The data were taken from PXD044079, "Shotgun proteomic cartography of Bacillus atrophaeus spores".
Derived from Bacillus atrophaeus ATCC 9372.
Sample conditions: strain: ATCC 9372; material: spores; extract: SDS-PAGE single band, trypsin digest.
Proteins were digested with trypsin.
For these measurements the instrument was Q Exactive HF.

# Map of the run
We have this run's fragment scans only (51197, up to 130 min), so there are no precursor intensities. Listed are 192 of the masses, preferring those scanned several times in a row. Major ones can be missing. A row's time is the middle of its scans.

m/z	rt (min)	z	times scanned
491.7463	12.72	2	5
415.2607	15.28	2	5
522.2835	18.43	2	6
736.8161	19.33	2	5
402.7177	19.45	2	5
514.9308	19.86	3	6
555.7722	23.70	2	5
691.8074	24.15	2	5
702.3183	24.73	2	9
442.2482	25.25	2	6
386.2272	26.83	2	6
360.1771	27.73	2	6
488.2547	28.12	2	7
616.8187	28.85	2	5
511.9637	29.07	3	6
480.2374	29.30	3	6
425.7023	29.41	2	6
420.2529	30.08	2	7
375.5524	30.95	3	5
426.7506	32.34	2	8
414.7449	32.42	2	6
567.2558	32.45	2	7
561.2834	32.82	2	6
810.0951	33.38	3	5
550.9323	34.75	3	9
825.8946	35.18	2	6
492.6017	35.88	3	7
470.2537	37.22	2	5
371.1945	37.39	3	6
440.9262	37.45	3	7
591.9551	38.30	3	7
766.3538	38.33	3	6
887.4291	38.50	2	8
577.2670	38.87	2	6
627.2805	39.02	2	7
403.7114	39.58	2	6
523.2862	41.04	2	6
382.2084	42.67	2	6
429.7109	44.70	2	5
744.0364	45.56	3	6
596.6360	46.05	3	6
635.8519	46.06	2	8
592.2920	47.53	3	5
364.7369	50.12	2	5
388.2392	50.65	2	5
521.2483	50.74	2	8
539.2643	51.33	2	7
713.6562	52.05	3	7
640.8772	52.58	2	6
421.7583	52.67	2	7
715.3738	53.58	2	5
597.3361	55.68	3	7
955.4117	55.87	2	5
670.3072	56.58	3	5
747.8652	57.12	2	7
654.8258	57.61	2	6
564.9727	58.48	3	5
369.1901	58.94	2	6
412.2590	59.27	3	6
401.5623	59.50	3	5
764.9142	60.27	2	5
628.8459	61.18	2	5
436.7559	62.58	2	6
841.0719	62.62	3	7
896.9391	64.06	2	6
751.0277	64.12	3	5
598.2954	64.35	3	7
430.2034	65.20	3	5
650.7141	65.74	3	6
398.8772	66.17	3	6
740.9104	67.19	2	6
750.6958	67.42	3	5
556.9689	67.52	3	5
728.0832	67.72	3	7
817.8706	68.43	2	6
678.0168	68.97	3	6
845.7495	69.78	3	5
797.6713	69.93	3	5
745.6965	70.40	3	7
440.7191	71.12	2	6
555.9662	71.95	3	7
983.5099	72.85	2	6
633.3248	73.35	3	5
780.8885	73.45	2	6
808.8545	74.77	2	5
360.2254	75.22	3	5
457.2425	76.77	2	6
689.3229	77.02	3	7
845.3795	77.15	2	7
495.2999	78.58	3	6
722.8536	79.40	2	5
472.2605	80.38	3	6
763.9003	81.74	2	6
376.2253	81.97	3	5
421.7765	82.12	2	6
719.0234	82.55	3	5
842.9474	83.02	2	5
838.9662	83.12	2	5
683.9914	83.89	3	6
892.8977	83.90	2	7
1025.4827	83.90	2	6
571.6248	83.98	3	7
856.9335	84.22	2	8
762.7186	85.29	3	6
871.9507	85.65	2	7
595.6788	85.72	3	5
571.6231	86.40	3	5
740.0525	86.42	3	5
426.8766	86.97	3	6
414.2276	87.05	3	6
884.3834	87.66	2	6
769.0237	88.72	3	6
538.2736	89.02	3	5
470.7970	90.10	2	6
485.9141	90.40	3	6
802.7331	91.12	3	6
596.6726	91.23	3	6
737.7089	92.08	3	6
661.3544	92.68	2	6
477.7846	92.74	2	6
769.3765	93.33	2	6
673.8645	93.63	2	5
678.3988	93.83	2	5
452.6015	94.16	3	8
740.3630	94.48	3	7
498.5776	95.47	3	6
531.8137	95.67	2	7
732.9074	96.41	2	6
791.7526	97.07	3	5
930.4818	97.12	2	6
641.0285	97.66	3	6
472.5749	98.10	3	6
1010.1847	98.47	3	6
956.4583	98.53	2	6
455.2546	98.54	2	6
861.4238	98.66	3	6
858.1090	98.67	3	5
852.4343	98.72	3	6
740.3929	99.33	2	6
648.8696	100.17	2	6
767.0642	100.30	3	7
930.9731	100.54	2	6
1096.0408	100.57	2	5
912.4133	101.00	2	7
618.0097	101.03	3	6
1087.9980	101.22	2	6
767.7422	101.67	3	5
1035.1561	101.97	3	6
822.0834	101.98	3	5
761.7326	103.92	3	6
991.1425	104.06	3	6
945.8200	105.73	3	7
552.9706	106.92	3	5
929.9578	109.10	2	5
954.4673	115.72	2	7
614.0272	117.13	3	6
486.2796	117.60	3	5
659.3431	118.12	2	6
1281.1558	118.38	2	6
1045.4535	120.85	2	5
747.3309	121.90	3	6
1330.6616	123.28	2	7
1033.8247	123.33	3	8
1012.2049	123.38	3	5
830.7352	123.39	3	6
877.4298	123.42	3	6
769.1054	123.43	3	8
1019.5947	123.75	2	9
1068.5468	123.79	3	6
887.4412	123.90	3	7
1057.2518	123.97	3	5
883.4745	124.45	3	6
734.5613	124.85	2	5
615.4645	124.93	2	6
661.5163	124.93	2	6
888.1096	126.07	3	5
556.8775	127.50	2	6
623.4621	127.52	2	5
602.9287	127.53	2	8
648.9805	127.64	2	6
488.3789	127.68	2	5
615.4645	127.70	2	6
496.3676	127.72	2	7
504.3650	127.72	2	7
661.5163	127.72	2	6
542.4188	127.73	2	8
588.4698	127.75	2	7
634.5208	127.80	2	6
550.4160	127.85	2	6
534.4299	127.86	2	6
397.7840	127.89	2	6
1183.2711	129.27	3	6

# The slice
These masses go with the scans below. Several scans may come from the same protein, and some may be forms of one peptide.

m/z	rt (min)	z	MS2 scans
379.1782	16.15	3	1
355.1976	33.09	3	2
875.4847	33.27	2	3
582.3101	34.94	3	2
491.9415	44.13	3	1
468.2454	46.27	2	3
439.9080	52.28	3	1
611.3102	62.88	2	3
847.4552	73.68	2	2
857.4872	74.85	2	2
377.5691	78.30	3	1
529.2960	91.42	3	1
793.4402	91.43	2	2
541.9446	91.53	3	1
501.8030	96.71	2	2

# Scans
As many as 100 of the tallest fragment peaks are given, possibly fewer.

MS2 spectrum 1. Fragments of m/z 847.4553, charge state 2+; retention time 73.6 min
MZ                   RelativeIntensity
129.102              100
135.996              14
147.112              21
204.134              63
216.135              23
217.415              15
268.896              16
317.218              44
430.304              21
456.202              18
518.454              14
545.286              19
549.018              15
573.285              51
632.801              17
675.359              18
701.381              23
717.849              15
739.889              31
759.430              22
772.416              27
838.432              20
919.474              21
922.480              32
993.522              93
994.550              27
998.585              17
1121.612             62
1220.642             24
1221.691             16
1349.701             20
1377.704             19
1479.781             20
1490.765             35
Peptide candidates:
  SKEEVKAYAEELLGK, 99%
From: Succinate--CoA ligase [ADP-forming] subunit beta (sucC, A0ABN3Z9V8)
Annotation:
129.102: y1-H2O
147.112: y1
204.134: y2
216.135: b2
317.218: y3
430.304: y4
456.202: b4-H2O
573.285: b5
632.801: b11++
675.359: y12++
701.381: b6
739.889: y13++
759.430: y7
772.416: b7
838.432: precursor-H2O++
922.480: y8
993.522: y9
1121.612: y10
1377.704: b12
1490.765: b13

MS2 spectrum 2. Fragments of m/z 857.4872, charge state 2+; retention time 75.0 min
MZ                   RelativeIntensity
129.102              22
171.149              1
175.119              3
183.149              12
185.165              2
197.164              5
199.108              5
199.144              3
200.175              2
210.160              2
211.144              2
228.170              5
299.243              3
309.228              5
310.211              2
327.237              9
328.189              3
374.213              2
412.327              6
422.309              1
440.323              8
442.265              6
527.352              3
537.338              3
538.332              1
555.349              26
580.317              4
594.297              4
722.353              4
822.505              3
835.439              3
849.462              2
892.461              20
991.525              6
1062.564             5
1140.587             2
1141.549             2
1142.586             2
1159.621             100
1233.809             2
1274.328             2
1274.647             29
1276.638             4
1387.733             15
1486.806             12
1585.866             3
Peptide candidates:
  KVVIDPAVGLQGYQAR, 99%
From: Succinate--CoA ligase [ADP-forming] subunit beta (sucC, A0ABN3Z9V8)
Annotation:
171.149: VV-CO internal
175.119: y1
199.144: VV internal
200.175: a2
210.160: b2-H2O
211.144: b2-NH3
228.170: b2
299.243: a3
309.228: b3-H2O
310.211: b3-NH3
327.237: b3
328.189: VID internal
374.213: y3
412.327: a4
422.309: b4-H2O
440.323: b4
527.352: a5
537.338: b5-H2O
555.349: b5
580.317: y11++
594.297: y5
722.353: y6
822.505: b8
835.439: y7
892.461: y8
991.525: y9
1062.564: y10
1142.586: y11-NH3
1159.621: y11
1274.647: y12
1387.733: y13
1486.806: y14
1585.866: y15

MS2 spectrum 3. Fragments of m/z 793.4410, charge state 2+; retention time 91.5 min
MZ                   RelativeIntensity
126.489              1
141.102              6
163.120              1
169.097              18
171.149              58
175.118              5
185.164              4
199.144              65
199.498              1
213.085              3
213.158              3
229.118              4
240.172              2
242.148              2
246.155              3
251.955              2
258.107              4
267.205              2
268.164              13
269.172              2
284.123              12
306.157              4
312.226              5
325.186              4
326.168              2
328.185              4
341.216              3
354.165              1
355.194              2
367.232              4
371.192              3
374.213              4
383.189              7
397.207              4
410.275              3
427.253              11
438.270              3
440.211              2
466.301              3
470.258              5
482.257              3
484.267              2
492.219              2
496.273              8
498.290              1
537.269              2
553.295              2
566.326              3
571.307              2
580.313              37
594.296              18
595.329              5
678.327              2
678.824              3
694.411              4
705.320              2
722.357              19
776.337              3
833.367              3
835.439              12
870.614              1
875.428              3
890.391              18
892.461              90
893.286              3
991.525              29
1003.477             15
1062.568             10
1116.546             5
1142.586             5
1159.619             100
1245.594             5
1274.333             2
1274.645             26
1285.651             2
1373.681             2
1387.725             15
Against scan 2, this peptide measures about 128.09 Da lighter. The peaks in common include that scan's y7, y8, y9, y10, y11, y11++, y12 and y13. Shifted by that mass: that scan's b3 to 199.144 (b2 here), b4 to 312.226 (b3 here), b5 to 427.253 (b4 here), b8 to 694.411 (b7 here).
Peptide candidates:
  VVIDPAVGLQGYQAR, 99%
From: Succinate--CoA ligase [ADP-forming] subunit beta (sucC, A0ABN3Z9V8)
Annotation:
141.102: PA-CO internal
169.097: PA internal
171.149: a2
175.118: y1
199.144: b2
213.085: DP internal
229.118: ID internal
242.148: LQ internal
246.155: y2
268.164: PAV internal
284.123: DPA internal
312.226: b3
325.186: PAVG internal
326.168: IDP internal
328.185: VID internal
374.213: y3
383.189: DPAV internal
397.207: IDPA internal
427.253: b4
438.270: PAVGL internal
496.273: y9++
566.326: PAVGLQ internal
580.313: y11++
594.296: y5
694.411: b7
722.357: y6
835.439: y7
875.428: y8-NH3
892.461: y8
991.525: y9
1062.568: y10
1142.586: y11-NH3
1159.619: y11
1274.645: y12
1387.725: y13
Likely co-fragmented peptide: VLQEILGGHFGEMR [z=2] - b2 213.158, y2 306.157, b3 341.216, b4 470.258, y4 492.219, y7 833.367, y8 890.391, y9 1003.477, y11 1245.594

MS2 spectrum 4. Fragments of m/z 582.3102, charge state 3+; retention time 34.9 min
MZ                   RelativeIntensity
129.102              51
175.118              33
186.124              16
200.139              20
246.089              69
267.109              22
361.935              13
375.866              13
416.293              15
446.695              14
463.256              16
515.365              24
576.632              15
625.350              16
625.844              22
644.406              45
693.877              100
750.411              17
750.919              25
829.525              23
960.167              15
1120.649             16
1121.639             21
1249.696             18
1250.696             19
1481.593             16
Peptide candidates:
  MNIHEYQGKEVLRK, 99%
From: Succinate--CoA ligase [ADP-forming] subunit beta (sucC, A0ABN3Z9V8)
Annotation:
129.102: y1-H2O
186.124: GK internal
200.139: y3-NH3++
246.089: b2
267.109: HE internal
416.293: y3
515.365: y4
576.632: precursor-NH3+++
625.350: y10++
644.406: y5
693.877: y11++
750.411: y12++
750.919: y12++ isotope
829.525: y7
1120.649: y9
1249.696: y10
1250.696: y10 isotope

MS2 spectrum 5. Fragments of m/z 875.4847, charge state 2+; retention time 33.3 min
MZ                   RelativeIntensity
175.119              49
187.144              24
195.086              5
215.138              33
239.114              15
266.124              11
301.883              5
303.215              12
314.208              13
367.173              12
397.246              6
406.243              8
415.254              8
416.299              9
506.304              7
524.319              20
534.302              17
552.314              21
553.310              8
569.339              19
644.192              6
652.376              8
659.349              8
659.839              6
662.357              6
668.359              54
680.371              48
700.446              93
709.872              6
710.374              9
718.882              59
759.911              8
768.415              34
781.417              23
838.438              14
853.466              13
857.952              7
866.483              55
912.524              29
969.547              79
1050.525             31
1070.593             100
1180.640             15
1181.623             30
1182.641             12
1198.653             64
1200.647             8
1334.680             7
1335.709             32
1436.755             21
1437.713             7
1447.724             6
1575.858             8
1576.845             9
Peptide candidates:
  TLVTHQTGPDGQVIKR, 99%
From: Succinate--CoA ligase [ADP-forming] subunit beta (sucC, A0ABN3Z9V8)
Annotation:
175.119: y1
187.144: a2
215.138: b2
239.114: TH internal
266.124: HQ internal
303.215: y2
314.208: b3
367.173: THQ internal
397.246: b4-H2O
415.254: b4
416.299: y3
524.319: a5
534.302: b5-H2O
552.314: b5
652.376: a6
659.349: y12-H2O++
659.839: y12-NH3++
662.357: b6-H2O
668.359: y12++
680.371: b6
700.446: y6
709.872: y13-H2O++
710.374: y13-NH3++
718.882: y13++
759.911: y14-NH3++
768.415: y14++
781.417: b7
838.438: b8
866.483: precursor-H2O++
912.524: y8
969.547: y9
1050.525: b10
1070.593: y10
1180.640: y11-H2O
1181.623: y11-NH3
1198.653: y11
1334.680: b13
1335.709: y12
1436.755: y13
1575.858: b15

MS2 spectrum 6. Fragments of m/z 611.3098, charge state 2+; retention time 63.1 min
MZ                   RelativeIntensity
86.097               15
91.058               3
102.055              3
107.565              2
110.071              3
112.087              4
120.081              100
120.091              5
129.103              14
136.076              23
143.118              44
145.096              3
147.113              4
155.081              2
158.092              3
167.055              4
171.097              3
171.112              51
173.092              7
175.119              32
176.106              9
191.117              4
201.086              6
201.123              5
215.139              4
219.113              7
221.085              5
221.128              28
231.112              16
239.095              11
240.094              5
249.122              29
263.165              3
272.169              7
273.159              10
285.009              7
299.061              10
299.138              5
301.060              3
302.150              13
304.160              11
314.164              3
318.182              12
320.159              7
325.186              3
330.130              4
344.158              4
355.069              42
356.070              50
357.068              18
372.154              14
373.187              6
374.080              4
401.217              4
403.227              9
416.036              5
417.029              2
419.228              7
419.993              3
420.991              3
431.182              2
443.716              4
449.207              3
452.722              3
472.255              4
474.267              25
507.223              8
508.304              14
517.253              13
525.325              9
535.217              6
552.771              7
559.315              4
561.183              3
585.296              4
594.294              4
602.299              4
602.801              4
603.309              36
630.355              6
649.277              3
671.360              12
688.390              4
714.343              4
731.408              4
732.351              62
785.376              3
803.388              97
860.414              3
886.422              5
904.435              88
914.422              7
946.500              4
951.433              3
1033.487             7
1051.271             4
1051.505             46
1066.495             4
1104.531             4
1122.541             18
Peptide candidates:
  VAFTAEEAVER, 99%
From: Succinate--CoA ligase [ADP-forming] subunit beta (sucC, A0ABN3Z9V8)
Annotation:
102.055: Imm-E
112.087: Imm-R-NH3
120.081: Imm-F
143.118: a2
145.096: TA-CO internal
155.081: TA-H2O internal
158.092: y1-NH3
171.112: b2
173.092: TA internal
175.119: y1
191.117: AF-CO internal
201.086: AE internal
219.113: AF internal
221.128: FT-CO internal
231.112: FT-H2O internal
249.122: FT internal
302.150: AFT-H2O internal
304.160: y2
318.182: b3
320.159: AFT internal
330.130: AEE internal
401.217: b4-H2O
403.227: y3
419.228: b4
443.716: y8-H2O++
452.722: y8++
472.255: b5-H2O
474.267: y4
517.253: y9-H2O++
552.771: y10-H2O++
585.296: y5-H2O
602.299: precursor-H2O++
602.801: precursor-NH3++
603.309: y5
714.343: y6-H2O
732.351: y6
785.376: y7-H2O
803.388: y7
886.422: y8-H2O
904.435: y8
1033.487: y9-H2O
1051.505: y9
1104.531: y10-H2O
1122.541: y10

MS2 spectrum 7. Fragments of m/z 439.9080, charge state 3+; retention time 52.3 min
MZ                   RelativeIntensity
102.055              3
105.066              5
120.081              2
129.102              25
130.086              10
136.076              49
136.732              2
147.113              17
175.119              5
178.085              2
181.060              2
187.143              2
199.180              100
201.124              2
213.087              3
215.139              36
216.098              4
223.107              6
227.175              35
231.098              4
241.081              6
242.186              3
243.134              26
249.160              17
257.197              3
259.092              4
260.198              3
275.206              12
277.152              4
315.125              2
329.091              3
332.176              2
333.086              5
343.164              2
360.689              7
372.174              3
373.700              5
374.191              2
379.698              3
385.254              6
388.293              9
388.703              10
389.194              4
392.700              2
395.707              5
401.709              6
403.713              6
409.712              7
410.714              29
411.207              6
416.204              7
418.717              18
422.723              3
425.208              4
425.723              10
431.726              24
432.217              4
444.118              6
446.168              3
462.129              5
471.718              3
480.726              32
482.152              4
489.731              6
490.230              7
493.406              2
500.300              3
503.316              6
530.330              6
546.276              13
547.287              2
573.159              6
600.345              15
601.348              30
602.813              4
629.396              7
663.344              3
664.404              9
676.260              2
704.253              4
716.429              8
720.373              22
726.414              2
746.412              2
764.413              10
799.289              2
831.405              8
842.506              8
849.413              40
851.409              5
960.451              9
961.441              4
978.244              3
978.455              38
Peptide candidates:
  LLIEEGC[Carbamidomethyl]DIKK, 99%
From: Succinate--CoA ligase [ADP-forming] subunit beta (sucC, A0ABN3Z9V8)
Annotation:
102.055: Imm-E
129.102: y1-H2O
130.086: y1-NH3
147.113: y1
199.180: a2
215.139: IE-CO internal
227.175: b2
231.098: EE-CO internal
241.081: EE-H2O internal
242.186: IK internal
243.134: IE internal
257.197: y2-H2O
259.092: EE internal
275.206: y2
332.176: y5++
333.086: GC[Carbamidomethyl]D internal
360.689: y6++
372.174: IEE internal
388.293: y3
416.204: y7-H2O++
425.208: y7++
446.168: GC[Carbamidomethyl]DI internal
462.129: EGC[Carbamidomethyl]D internal
480.726: y8-H2O++
489.731: y8++
490.230: y8++ isotope
503.316: y4
546.276: y9++
602.813: y10++
663.344: y5
720.373: y6
831.405: y7-H2O
849.413: y7
960.451: y8-H2O
961.441: y8-NH3
978.455: y8

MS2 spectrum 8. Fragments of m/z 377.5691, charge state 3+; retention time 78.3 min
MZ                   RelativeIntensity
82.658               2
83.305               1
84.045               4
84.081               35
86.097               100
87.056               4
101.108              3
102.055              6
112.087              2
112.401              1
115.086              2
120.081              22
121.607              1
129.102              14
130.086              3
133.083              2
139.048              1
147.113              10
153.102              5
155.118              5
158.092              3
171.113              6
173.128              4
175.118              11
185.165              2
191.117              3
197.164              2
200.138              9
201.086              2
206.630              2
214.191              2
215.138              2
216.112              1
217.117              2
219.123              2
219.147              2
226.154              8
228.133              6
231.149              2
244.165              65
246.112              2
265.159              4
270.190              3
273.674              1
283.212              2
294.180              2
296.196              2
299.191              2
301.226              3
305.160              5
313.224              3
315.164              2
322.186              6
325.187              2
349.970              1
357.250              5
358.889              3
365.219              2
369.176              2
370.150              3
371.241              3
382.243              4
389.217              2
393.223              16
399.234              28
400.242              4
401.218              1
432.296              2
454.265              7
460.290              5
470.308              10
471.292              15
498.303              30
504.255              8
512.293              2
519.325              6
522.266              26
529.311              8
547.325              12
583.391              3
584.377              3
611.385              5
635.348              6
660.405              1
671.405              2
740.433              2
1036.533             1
Peptide candidates:
  KIAFSINIPK, 99%
From: Succinate--CoA ligase [ADP-forming] subunit beta (sucC, A0ABN3Z9V8)
Annotation:
84.081: Imm-K-NH3
86.097: Imm-L/I
87.056: Imm-N
101.108: a1
120.081: Imm-F
129.102: y1-H2O
130.086: y1-NH3
147.113: y1
200.138: IN-CO internal
214.191: a2
226.154: y2-H2O
228.133: IN internal
244.165: y2
265.159: b5-H2O++
296.196: b3-NH3
313.224: b3
315.164: SIN internal
325.187: NIP internal
357.250: y3
432.296: a4
454.265: y4-NH3
460.290: b4
471.292: y4
519.325: a5
529.311: b5-H2O
547.325: b5
584.377: y5
660.405: b6
671.405: y6
Likely co-fragmented peptide: RLEVLEAFR [z=3] - y1 175.118, y2 322.186, y3 393.223, b3 399.234, b4 498.303, y4 522.266, b5 611.385, y5 635.348, b6 740.433

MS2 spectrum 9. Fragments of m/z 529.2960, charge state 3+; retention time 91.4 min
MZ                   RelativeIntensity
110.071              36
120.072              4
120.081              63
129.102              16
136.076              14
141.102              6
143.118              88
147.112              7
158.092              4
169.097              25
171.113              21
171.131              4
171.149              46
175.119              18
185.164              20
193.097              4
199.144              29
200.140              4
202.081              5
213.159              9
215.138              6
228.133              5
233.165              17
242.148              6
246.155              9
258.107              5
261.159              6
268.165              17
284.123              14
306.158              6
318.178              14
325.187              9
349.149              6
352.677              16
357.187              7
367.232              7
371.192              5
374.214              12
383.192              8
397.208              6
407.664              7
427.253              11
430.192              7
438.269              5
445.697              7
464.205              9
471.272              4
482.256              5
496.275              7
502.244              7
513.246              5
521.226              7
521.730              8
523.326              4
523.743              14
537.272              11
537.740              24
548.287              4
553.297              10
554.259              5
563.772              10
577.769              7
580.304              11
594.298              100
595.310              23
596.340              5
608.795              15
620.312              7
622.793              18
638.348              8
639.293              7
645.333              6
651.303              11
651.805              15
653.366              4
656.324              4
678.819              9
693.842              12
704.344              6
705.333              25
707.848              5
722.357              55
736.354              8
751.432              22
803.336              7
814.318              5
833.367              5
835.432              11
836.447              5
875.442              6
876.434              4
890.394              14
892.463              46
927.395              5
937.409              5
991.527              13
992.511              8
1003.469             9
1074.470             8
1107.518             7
The same neutral mass as scan 3, in a different charge state and at about the same time. Shared peaks include scan 3's y2, y3, y5, y6, y7, y8, y9 and y9++.
Peptide candidates:
  VVIDPAVGLQGYQAR, 99%
From: Succinate--CoA ligase [ADP-forming] subunit beta (sucC, A0ABN3Z9V8)
Annotation:
136.076: Imm-Y
158.092: y1-NH3
171.149: a2
175.119: y1
199.144: b2
228.133: AVG internal
246.155: y2
268.165: PAV internal
284.123: DPA internal
325.187: PAVG internal
349.149: QGY internal
357.187: y3-NH3
374.214: y3
383.192: DPAV internal
397.208: IDPA internal
427.253: b4
438.269: PAVGL internal
496.275: y9++
537.272: y4
594.298: y5
705.333: y6-NH3
722.357: y6
751.432: b8
835.432: y7
875.442: y8-NH3
892.463: y8
991.527: y9
Likely co-fragmented peptide: VLQEILGGHFGEMR [z=3] - b2 213.159, y2 306.158, y5 639.293, y7 833.367, y8 890.394, y9 1003.469

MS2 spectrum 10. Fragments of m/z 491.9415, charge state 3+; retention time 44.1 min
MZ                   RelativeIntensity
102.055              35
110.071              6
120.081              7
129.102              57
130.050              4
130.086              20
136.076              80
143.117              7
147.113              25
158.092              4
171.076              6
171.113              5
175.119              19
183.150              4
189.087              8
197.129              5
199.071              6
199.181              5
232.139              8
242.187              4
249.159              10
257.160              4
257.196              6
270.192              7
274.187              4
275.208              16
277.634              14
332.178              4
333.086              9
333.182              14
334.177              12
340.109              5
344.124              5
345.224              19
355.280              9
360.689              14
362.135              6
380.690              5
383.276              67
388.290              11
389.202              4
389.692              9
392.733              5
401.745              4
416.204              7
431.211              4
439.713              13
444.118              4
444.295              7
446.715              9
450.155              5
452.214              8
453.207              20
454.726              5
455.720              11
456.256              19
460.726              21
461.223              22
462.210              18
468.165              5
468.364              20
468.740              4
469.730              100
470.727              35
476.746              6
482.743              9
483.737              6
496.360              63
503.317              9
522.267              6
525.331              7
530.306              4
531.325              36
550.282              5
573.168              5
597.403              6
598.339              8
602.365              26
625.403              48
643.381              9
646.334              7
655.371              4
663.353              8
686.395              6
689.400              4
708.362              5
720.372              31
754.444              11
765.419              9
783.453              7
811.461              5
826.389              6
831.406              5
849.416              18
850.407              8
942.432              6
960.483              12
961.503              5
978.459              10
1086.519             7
Compared with scan 7, this peptide measures about 156.10 Da heavier. Shared peaks include that scan's y3, y4, y5, y5++, y6, y6++, y7 and y8. Moved by the same mass: scan 7's b2 to 383.276 (b3 here).
Peptide candidates:
  RLLIEEGC[Carbamidomethyl]DIKK, 99%
From: Succinate--CoA ligase [ADP-forming] subunit beta (sucC, A0ABN3Z9V8)
Annotation:
102.055: Imm-E
129.102: y1-H2O
130.086: y1-NH3
147.113: y1
257.196: y2-H2O
270.192: b2
275.208: y2
332.178: y5++
333.086: GC[Carbamidomethyl]D internal
355.280: a3
360.689: y6++
383.276: b3
388.290: y3
416.204: y7-H2O++
468.364: a4
496.360: b4
503.317: y4
625.403: b5
663.353: y5
720.372: y6
754.444: b6
811.461: b7
831.406: y7-H2O
849.416: y7
978.459: y8
1086.519: b9

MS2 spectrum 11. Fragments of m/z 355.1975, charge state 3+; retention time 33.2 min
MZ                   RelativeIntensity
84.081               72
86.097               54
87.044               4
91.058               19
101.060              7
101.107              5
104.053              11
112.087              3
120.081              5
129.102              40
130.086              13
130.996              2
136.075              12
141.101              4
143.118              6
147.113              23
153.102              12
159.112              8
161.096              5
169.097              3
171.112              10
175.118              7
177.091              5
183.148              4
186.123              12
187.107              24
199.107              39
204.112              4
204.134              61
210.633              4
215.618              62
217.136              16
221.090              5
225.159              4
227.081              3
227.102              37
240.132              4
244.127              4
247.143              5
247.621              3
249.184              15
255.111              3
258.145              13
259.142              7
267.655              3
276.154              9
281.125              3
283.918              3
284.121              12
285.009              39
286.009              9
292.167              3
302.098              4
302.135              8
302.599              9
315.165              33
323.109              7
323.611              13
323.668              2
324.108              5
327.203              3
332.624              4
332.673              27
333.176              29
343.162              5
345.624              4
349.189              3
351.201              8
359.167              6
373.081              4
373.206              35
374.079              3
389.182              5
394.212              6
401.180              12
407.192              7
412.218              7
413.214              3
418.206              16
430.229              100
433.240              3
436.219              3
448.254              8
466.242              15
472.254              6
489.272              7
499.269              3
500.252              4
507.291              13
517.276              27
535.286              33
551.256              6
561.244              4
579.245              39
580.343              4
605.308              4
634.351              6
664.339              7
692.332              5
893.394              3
Peptide candidates:
  KYGVSVPEGK, 99%
From: Succinate--CoA ligase [ADP-forming] subunit beta (sucC, A0ABN3Z9V8)
Annotation:
84.081: Imm-K-NH3
101.107: a1
129.102: y1-H2O
130.086: y1-NH3
136.075: Imm-Y
147.113: y1
186.123: y2-H2O
187.107: y2-NH3
204.134: y2
215.618: y4++
244.127: GVS internal
258.145: y8+++
259.142: b5-H2O++
284.121: PEG internal
292.167: b2
315.165: y3-H2O
333.176: y3
349.189: b3
407.192: YGVS internal
412.218: y4-H2O
430.229: y4
448.254: b4
507.291: a5
517.276: b5-H2O
535.286: b5
634.351: b6

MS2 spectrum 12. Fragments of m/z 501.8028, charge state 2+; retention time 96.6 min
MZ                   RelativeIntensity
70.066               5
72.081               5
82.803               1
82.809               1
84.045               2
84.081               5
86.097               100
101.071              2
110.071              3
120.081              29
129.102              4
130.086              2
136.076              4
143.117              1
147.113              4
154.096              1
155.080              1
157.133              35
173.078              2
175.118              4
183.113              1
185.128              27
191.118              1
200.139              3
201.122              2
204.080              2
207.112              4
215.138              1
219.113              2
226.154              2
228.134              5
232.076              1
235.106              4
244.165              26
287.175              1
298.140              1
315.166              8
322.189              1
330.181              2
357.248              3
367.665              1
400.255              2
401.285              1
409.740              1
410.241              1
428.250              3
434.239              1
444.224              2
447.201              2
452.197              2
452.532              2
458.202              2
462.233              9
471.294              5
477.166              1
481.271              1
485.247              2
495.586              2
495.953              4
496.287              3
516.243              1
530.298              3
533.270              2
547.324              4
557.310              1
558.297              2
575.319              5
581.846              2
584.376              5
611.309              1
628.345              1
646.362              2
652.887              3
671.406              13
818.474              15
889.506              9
Against scan 8, the neutral mass is about 128.09 Da lighter. Recurring here: that scan's y1, y2, y3, y4, y5 and y6. Shifted by that mass: that scan's b3 to 185.128 (b2 here).
Peptide candidates:
  IAFSINIPK, 99%
From: Succinate--CoA ligase [ADP-forming] subunit beta (sucC, A0ABN3Z9V8)
Annotation:
70.066: Imm-P
84.081: Imm-K-NH3
86.097: Imm-L/I
120.081: Imm-F
129.102: y1-H2O
130.086: y1-NH3
147.113: y1
157.133: a2
183.113: SI-H2O internal
185.128: b2
191.118: AF-CO internal
200.139: IN-CO internal
201.122: SI internal
207.112: FS-CO internal
219.113: AF internal
226.154: y2-H2O
228.134: IN internal
235.106: FS internal
244.165: y2
315.166: SIN internal
357.248: y3
409.740: y7++
428.250: SINI internal
462.233: FSIN internal
471.294: y4
584.376: y5
628.345: b6-H2O
671.406: y6
818.474: y7
889.506: y8

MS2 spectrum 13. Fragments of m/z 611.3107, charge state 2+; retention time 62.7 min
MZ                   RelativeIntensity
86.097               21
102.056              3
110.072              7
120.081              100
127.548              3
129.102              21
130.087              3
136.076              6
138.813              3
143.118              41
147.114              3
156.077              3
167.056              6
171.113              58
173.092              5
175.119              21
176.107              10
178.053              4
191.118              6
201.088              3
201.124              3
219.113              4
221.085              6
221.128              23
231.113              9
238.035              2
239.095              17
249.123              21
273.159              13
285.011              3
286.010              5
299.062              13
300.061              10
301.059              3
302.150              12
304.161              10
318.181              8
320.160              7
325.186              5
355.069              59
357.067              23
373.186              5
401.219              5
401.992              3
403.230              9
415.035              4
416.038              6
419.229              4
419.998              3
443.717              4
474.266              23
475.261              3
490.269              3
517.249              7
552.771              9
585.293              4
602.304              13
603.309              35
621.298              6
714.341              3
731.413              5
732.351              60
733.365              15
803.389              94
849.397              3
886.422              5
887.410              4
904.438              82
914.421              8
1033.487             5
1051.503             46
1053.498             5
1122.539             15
Same precursor as scan 6 and at about the same time. Recurring here: that scan's y3, y4, y5, y6, y7, y8, y9 and y10.
Peptide candidates:
  VAFTAEEAVER, 99%
From: Succinate--CoA ligase [ADP-forming] subunit beta (sucC, A0ABN3Z9V8)
Annotation:
102.056: Imm-E
120.081: Imm-F
143.118: a2
171.113: b2
173.092: TA internal
175.119: y1
191.118: AF-CO internal
201.088: AE internal
219.113: AF internal
221.128: FT-CO internal
231.113: FT-H2O internal
249.123: FT internal
302.150: AFT-H2O internal
304.161: y2
318.181: b3
320.160: AFT internal
401.219: b4-H2O
403.230: y3
419.229: b4
443.717: y8-H2O++
474.266: y4
490.269: b5
517.249: y9-H2O++
552.771: y10-H2O++
585.293: y5-H2O
602.304: precursor-H2O++
603.309: y5
714.341: y6-H2O
732.351: y6
803.389: y7
886.422: y8-H2O
887.410: y8-NH3
904.438: y8
1033.487: y9-H2O
1051.503: y9
1122.539: y10

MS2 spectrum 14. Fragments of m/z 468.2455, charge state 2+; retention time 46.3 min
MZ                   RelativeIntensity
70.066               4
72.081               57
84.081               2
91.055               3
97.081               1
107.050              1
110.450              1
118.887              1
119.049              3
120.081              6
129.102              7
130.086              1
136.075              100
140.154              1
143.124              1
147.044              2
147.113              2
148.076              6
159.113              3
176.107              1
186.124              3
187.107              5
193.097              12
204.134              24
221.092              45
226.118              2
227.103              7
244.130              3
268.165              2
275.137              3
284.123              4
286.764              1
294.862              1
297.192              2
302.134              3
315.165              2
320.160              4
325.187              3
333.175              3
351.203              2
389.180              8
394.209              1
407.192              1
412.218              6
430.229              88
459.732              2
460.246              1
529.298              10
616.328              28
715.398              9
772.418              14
Against scan 11, the neutral mass is about 128.09 Da lighter. Recurring here: that scan's y1, y2, y3 and y4. Shifted by that mass: scan 11's b3 to 221.092 (b2 here), b4 to 320.160 (b3 here), b5 to 407.192 (b4 here).
Peptide candidates:
  YGVSVPEGK, 99%
From: Succinate--CoA ligase [ADP-forming] subunit beta (sucC, A0ABN3Z9V8)
Annotation:
70.066: Imm-P
72.081: Imm-V
84.081: Imm-K-NH3
129.102: y1-H2O
130.086: y1-NH3
136.075: Imm-Y
147.113: y1
186.124: y2-H2O
187.107: y2-NH3
193.097: a2
204.134: y2
221.092: b2
226.118: GVS-H2O internal
227.103: PE internal
244.130: GVS internal
284.123: PEG internal
315.165: y3-H2O
320.160: b3
333.175: y3
389.180: b4-H2O
407.192: b4
412.218: y4-H2O
430.229: y4
459.732: precursor-NH3++
529.298: y5
616.328: y6
715.398: y7
772.418: y8

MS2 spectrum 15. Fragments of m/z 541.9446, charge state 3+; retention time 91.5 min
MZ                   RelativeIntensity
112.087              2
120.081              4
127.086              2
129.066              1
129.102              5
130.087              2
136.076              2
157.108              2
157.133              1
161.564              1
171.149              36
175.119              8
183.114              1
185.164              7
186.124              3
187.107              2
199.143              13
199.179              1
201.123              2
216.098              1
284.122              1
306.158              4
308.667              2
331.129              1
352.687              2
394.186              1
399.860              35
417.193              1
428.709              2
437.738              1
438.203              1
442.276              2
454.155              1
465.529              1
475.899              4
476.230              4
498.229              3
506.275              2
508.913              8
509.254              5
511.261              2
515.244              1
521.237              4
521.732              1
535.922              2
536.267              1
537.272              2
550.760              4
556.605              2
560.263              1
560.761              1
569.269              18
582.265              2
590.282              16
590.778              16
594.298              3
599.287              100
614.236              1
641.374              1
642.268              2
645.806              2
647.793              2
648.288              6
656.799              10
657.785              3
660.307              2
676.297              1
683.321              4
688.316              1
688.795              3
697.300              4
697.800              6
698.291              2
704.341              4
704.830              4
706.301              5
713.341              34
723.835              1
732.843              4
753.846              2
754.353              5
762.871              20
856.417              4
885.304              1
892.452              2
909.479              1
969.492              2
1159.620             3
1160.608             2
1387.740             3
Peptide candidates: none found

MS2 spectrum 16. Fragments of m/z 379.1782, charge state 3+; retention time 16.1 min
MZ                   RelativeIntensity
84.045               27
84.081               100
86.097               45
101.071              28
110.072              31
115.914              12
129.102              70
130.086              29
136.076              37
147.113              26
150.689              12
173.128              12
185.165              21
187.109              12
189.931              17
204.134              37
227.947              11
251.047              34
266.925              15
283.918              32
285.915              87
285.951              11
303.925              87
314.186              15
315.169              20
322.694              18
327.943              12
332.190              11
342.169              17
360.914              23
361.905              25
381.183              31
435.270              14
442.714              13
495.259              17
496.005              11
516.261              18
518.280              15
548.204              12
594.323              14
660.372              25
Peptide candidates:
  M[Oxidation]NIHEYQGK, 99%
From: Succinate--CoA ligase [ADP-forming] subunit beta (sucC, A0ABN3Z9V8)
Annotation:
84.045: Imm-E-H2O
84.081: Imm-K-NH3
86.097: Imm-L/I
101.071: Imm-Q
110.072: Imm-H
129.102: y1-H2O
130.086: y1-NH3
136.076: Imm-Y
147.113: y1
187.109: y2-NH3
204.134: y2
315.169: y3-NH3
332.190: y3
381.183: y6++
495.259: y4

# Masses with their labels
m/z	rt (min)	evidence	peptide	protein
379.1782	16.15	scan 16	M[Oxidation]NIHEYQGK	sucC
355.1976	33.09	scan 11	KYGVSVPEGK	sucC
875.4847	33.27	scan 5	TLVTHQTGPDGQVIKR	sucC
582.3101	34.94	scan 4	MNIHEYQGKEVLRK	sucC
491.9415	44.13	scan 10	RLLIEEGC[Carbamidomethyl]DIKK	sucC
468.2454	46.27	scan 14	YGVSVPEGK	sucC
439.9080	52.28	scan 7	LLIEEGC[Carbamidomethyl]DIKK	sucC
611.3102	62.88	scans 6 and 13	VAFTAEEAVER	sucC
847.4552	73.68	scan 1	SKEEVKAYAEELLGK	sucC
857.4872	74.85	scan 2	KVVIDPAVGLQGYQAR	sucC
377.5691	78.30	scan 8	KIAFSINIPK	sucC
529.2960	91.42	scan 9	VVIDPAVGLQGYQAR	sucC
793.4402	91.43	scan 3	VVIDPAVGLQGYQAR	sucC
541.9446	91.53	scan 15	unknown	-
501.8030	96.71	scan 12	IAFSINIPK	sucC

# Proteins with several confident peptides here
- Scans 1, 2, 3, 4, 5, 6, 7, 8, 9, 10, 11, 12, 13, 14 and 16: 13 peptides of Succinate--CoA ligase [ADP-forming] subunit beta (sucC, A0ABN3Z9V8). These scans cover residues 1-34, 65-106 and 146-171 of its 385 residues.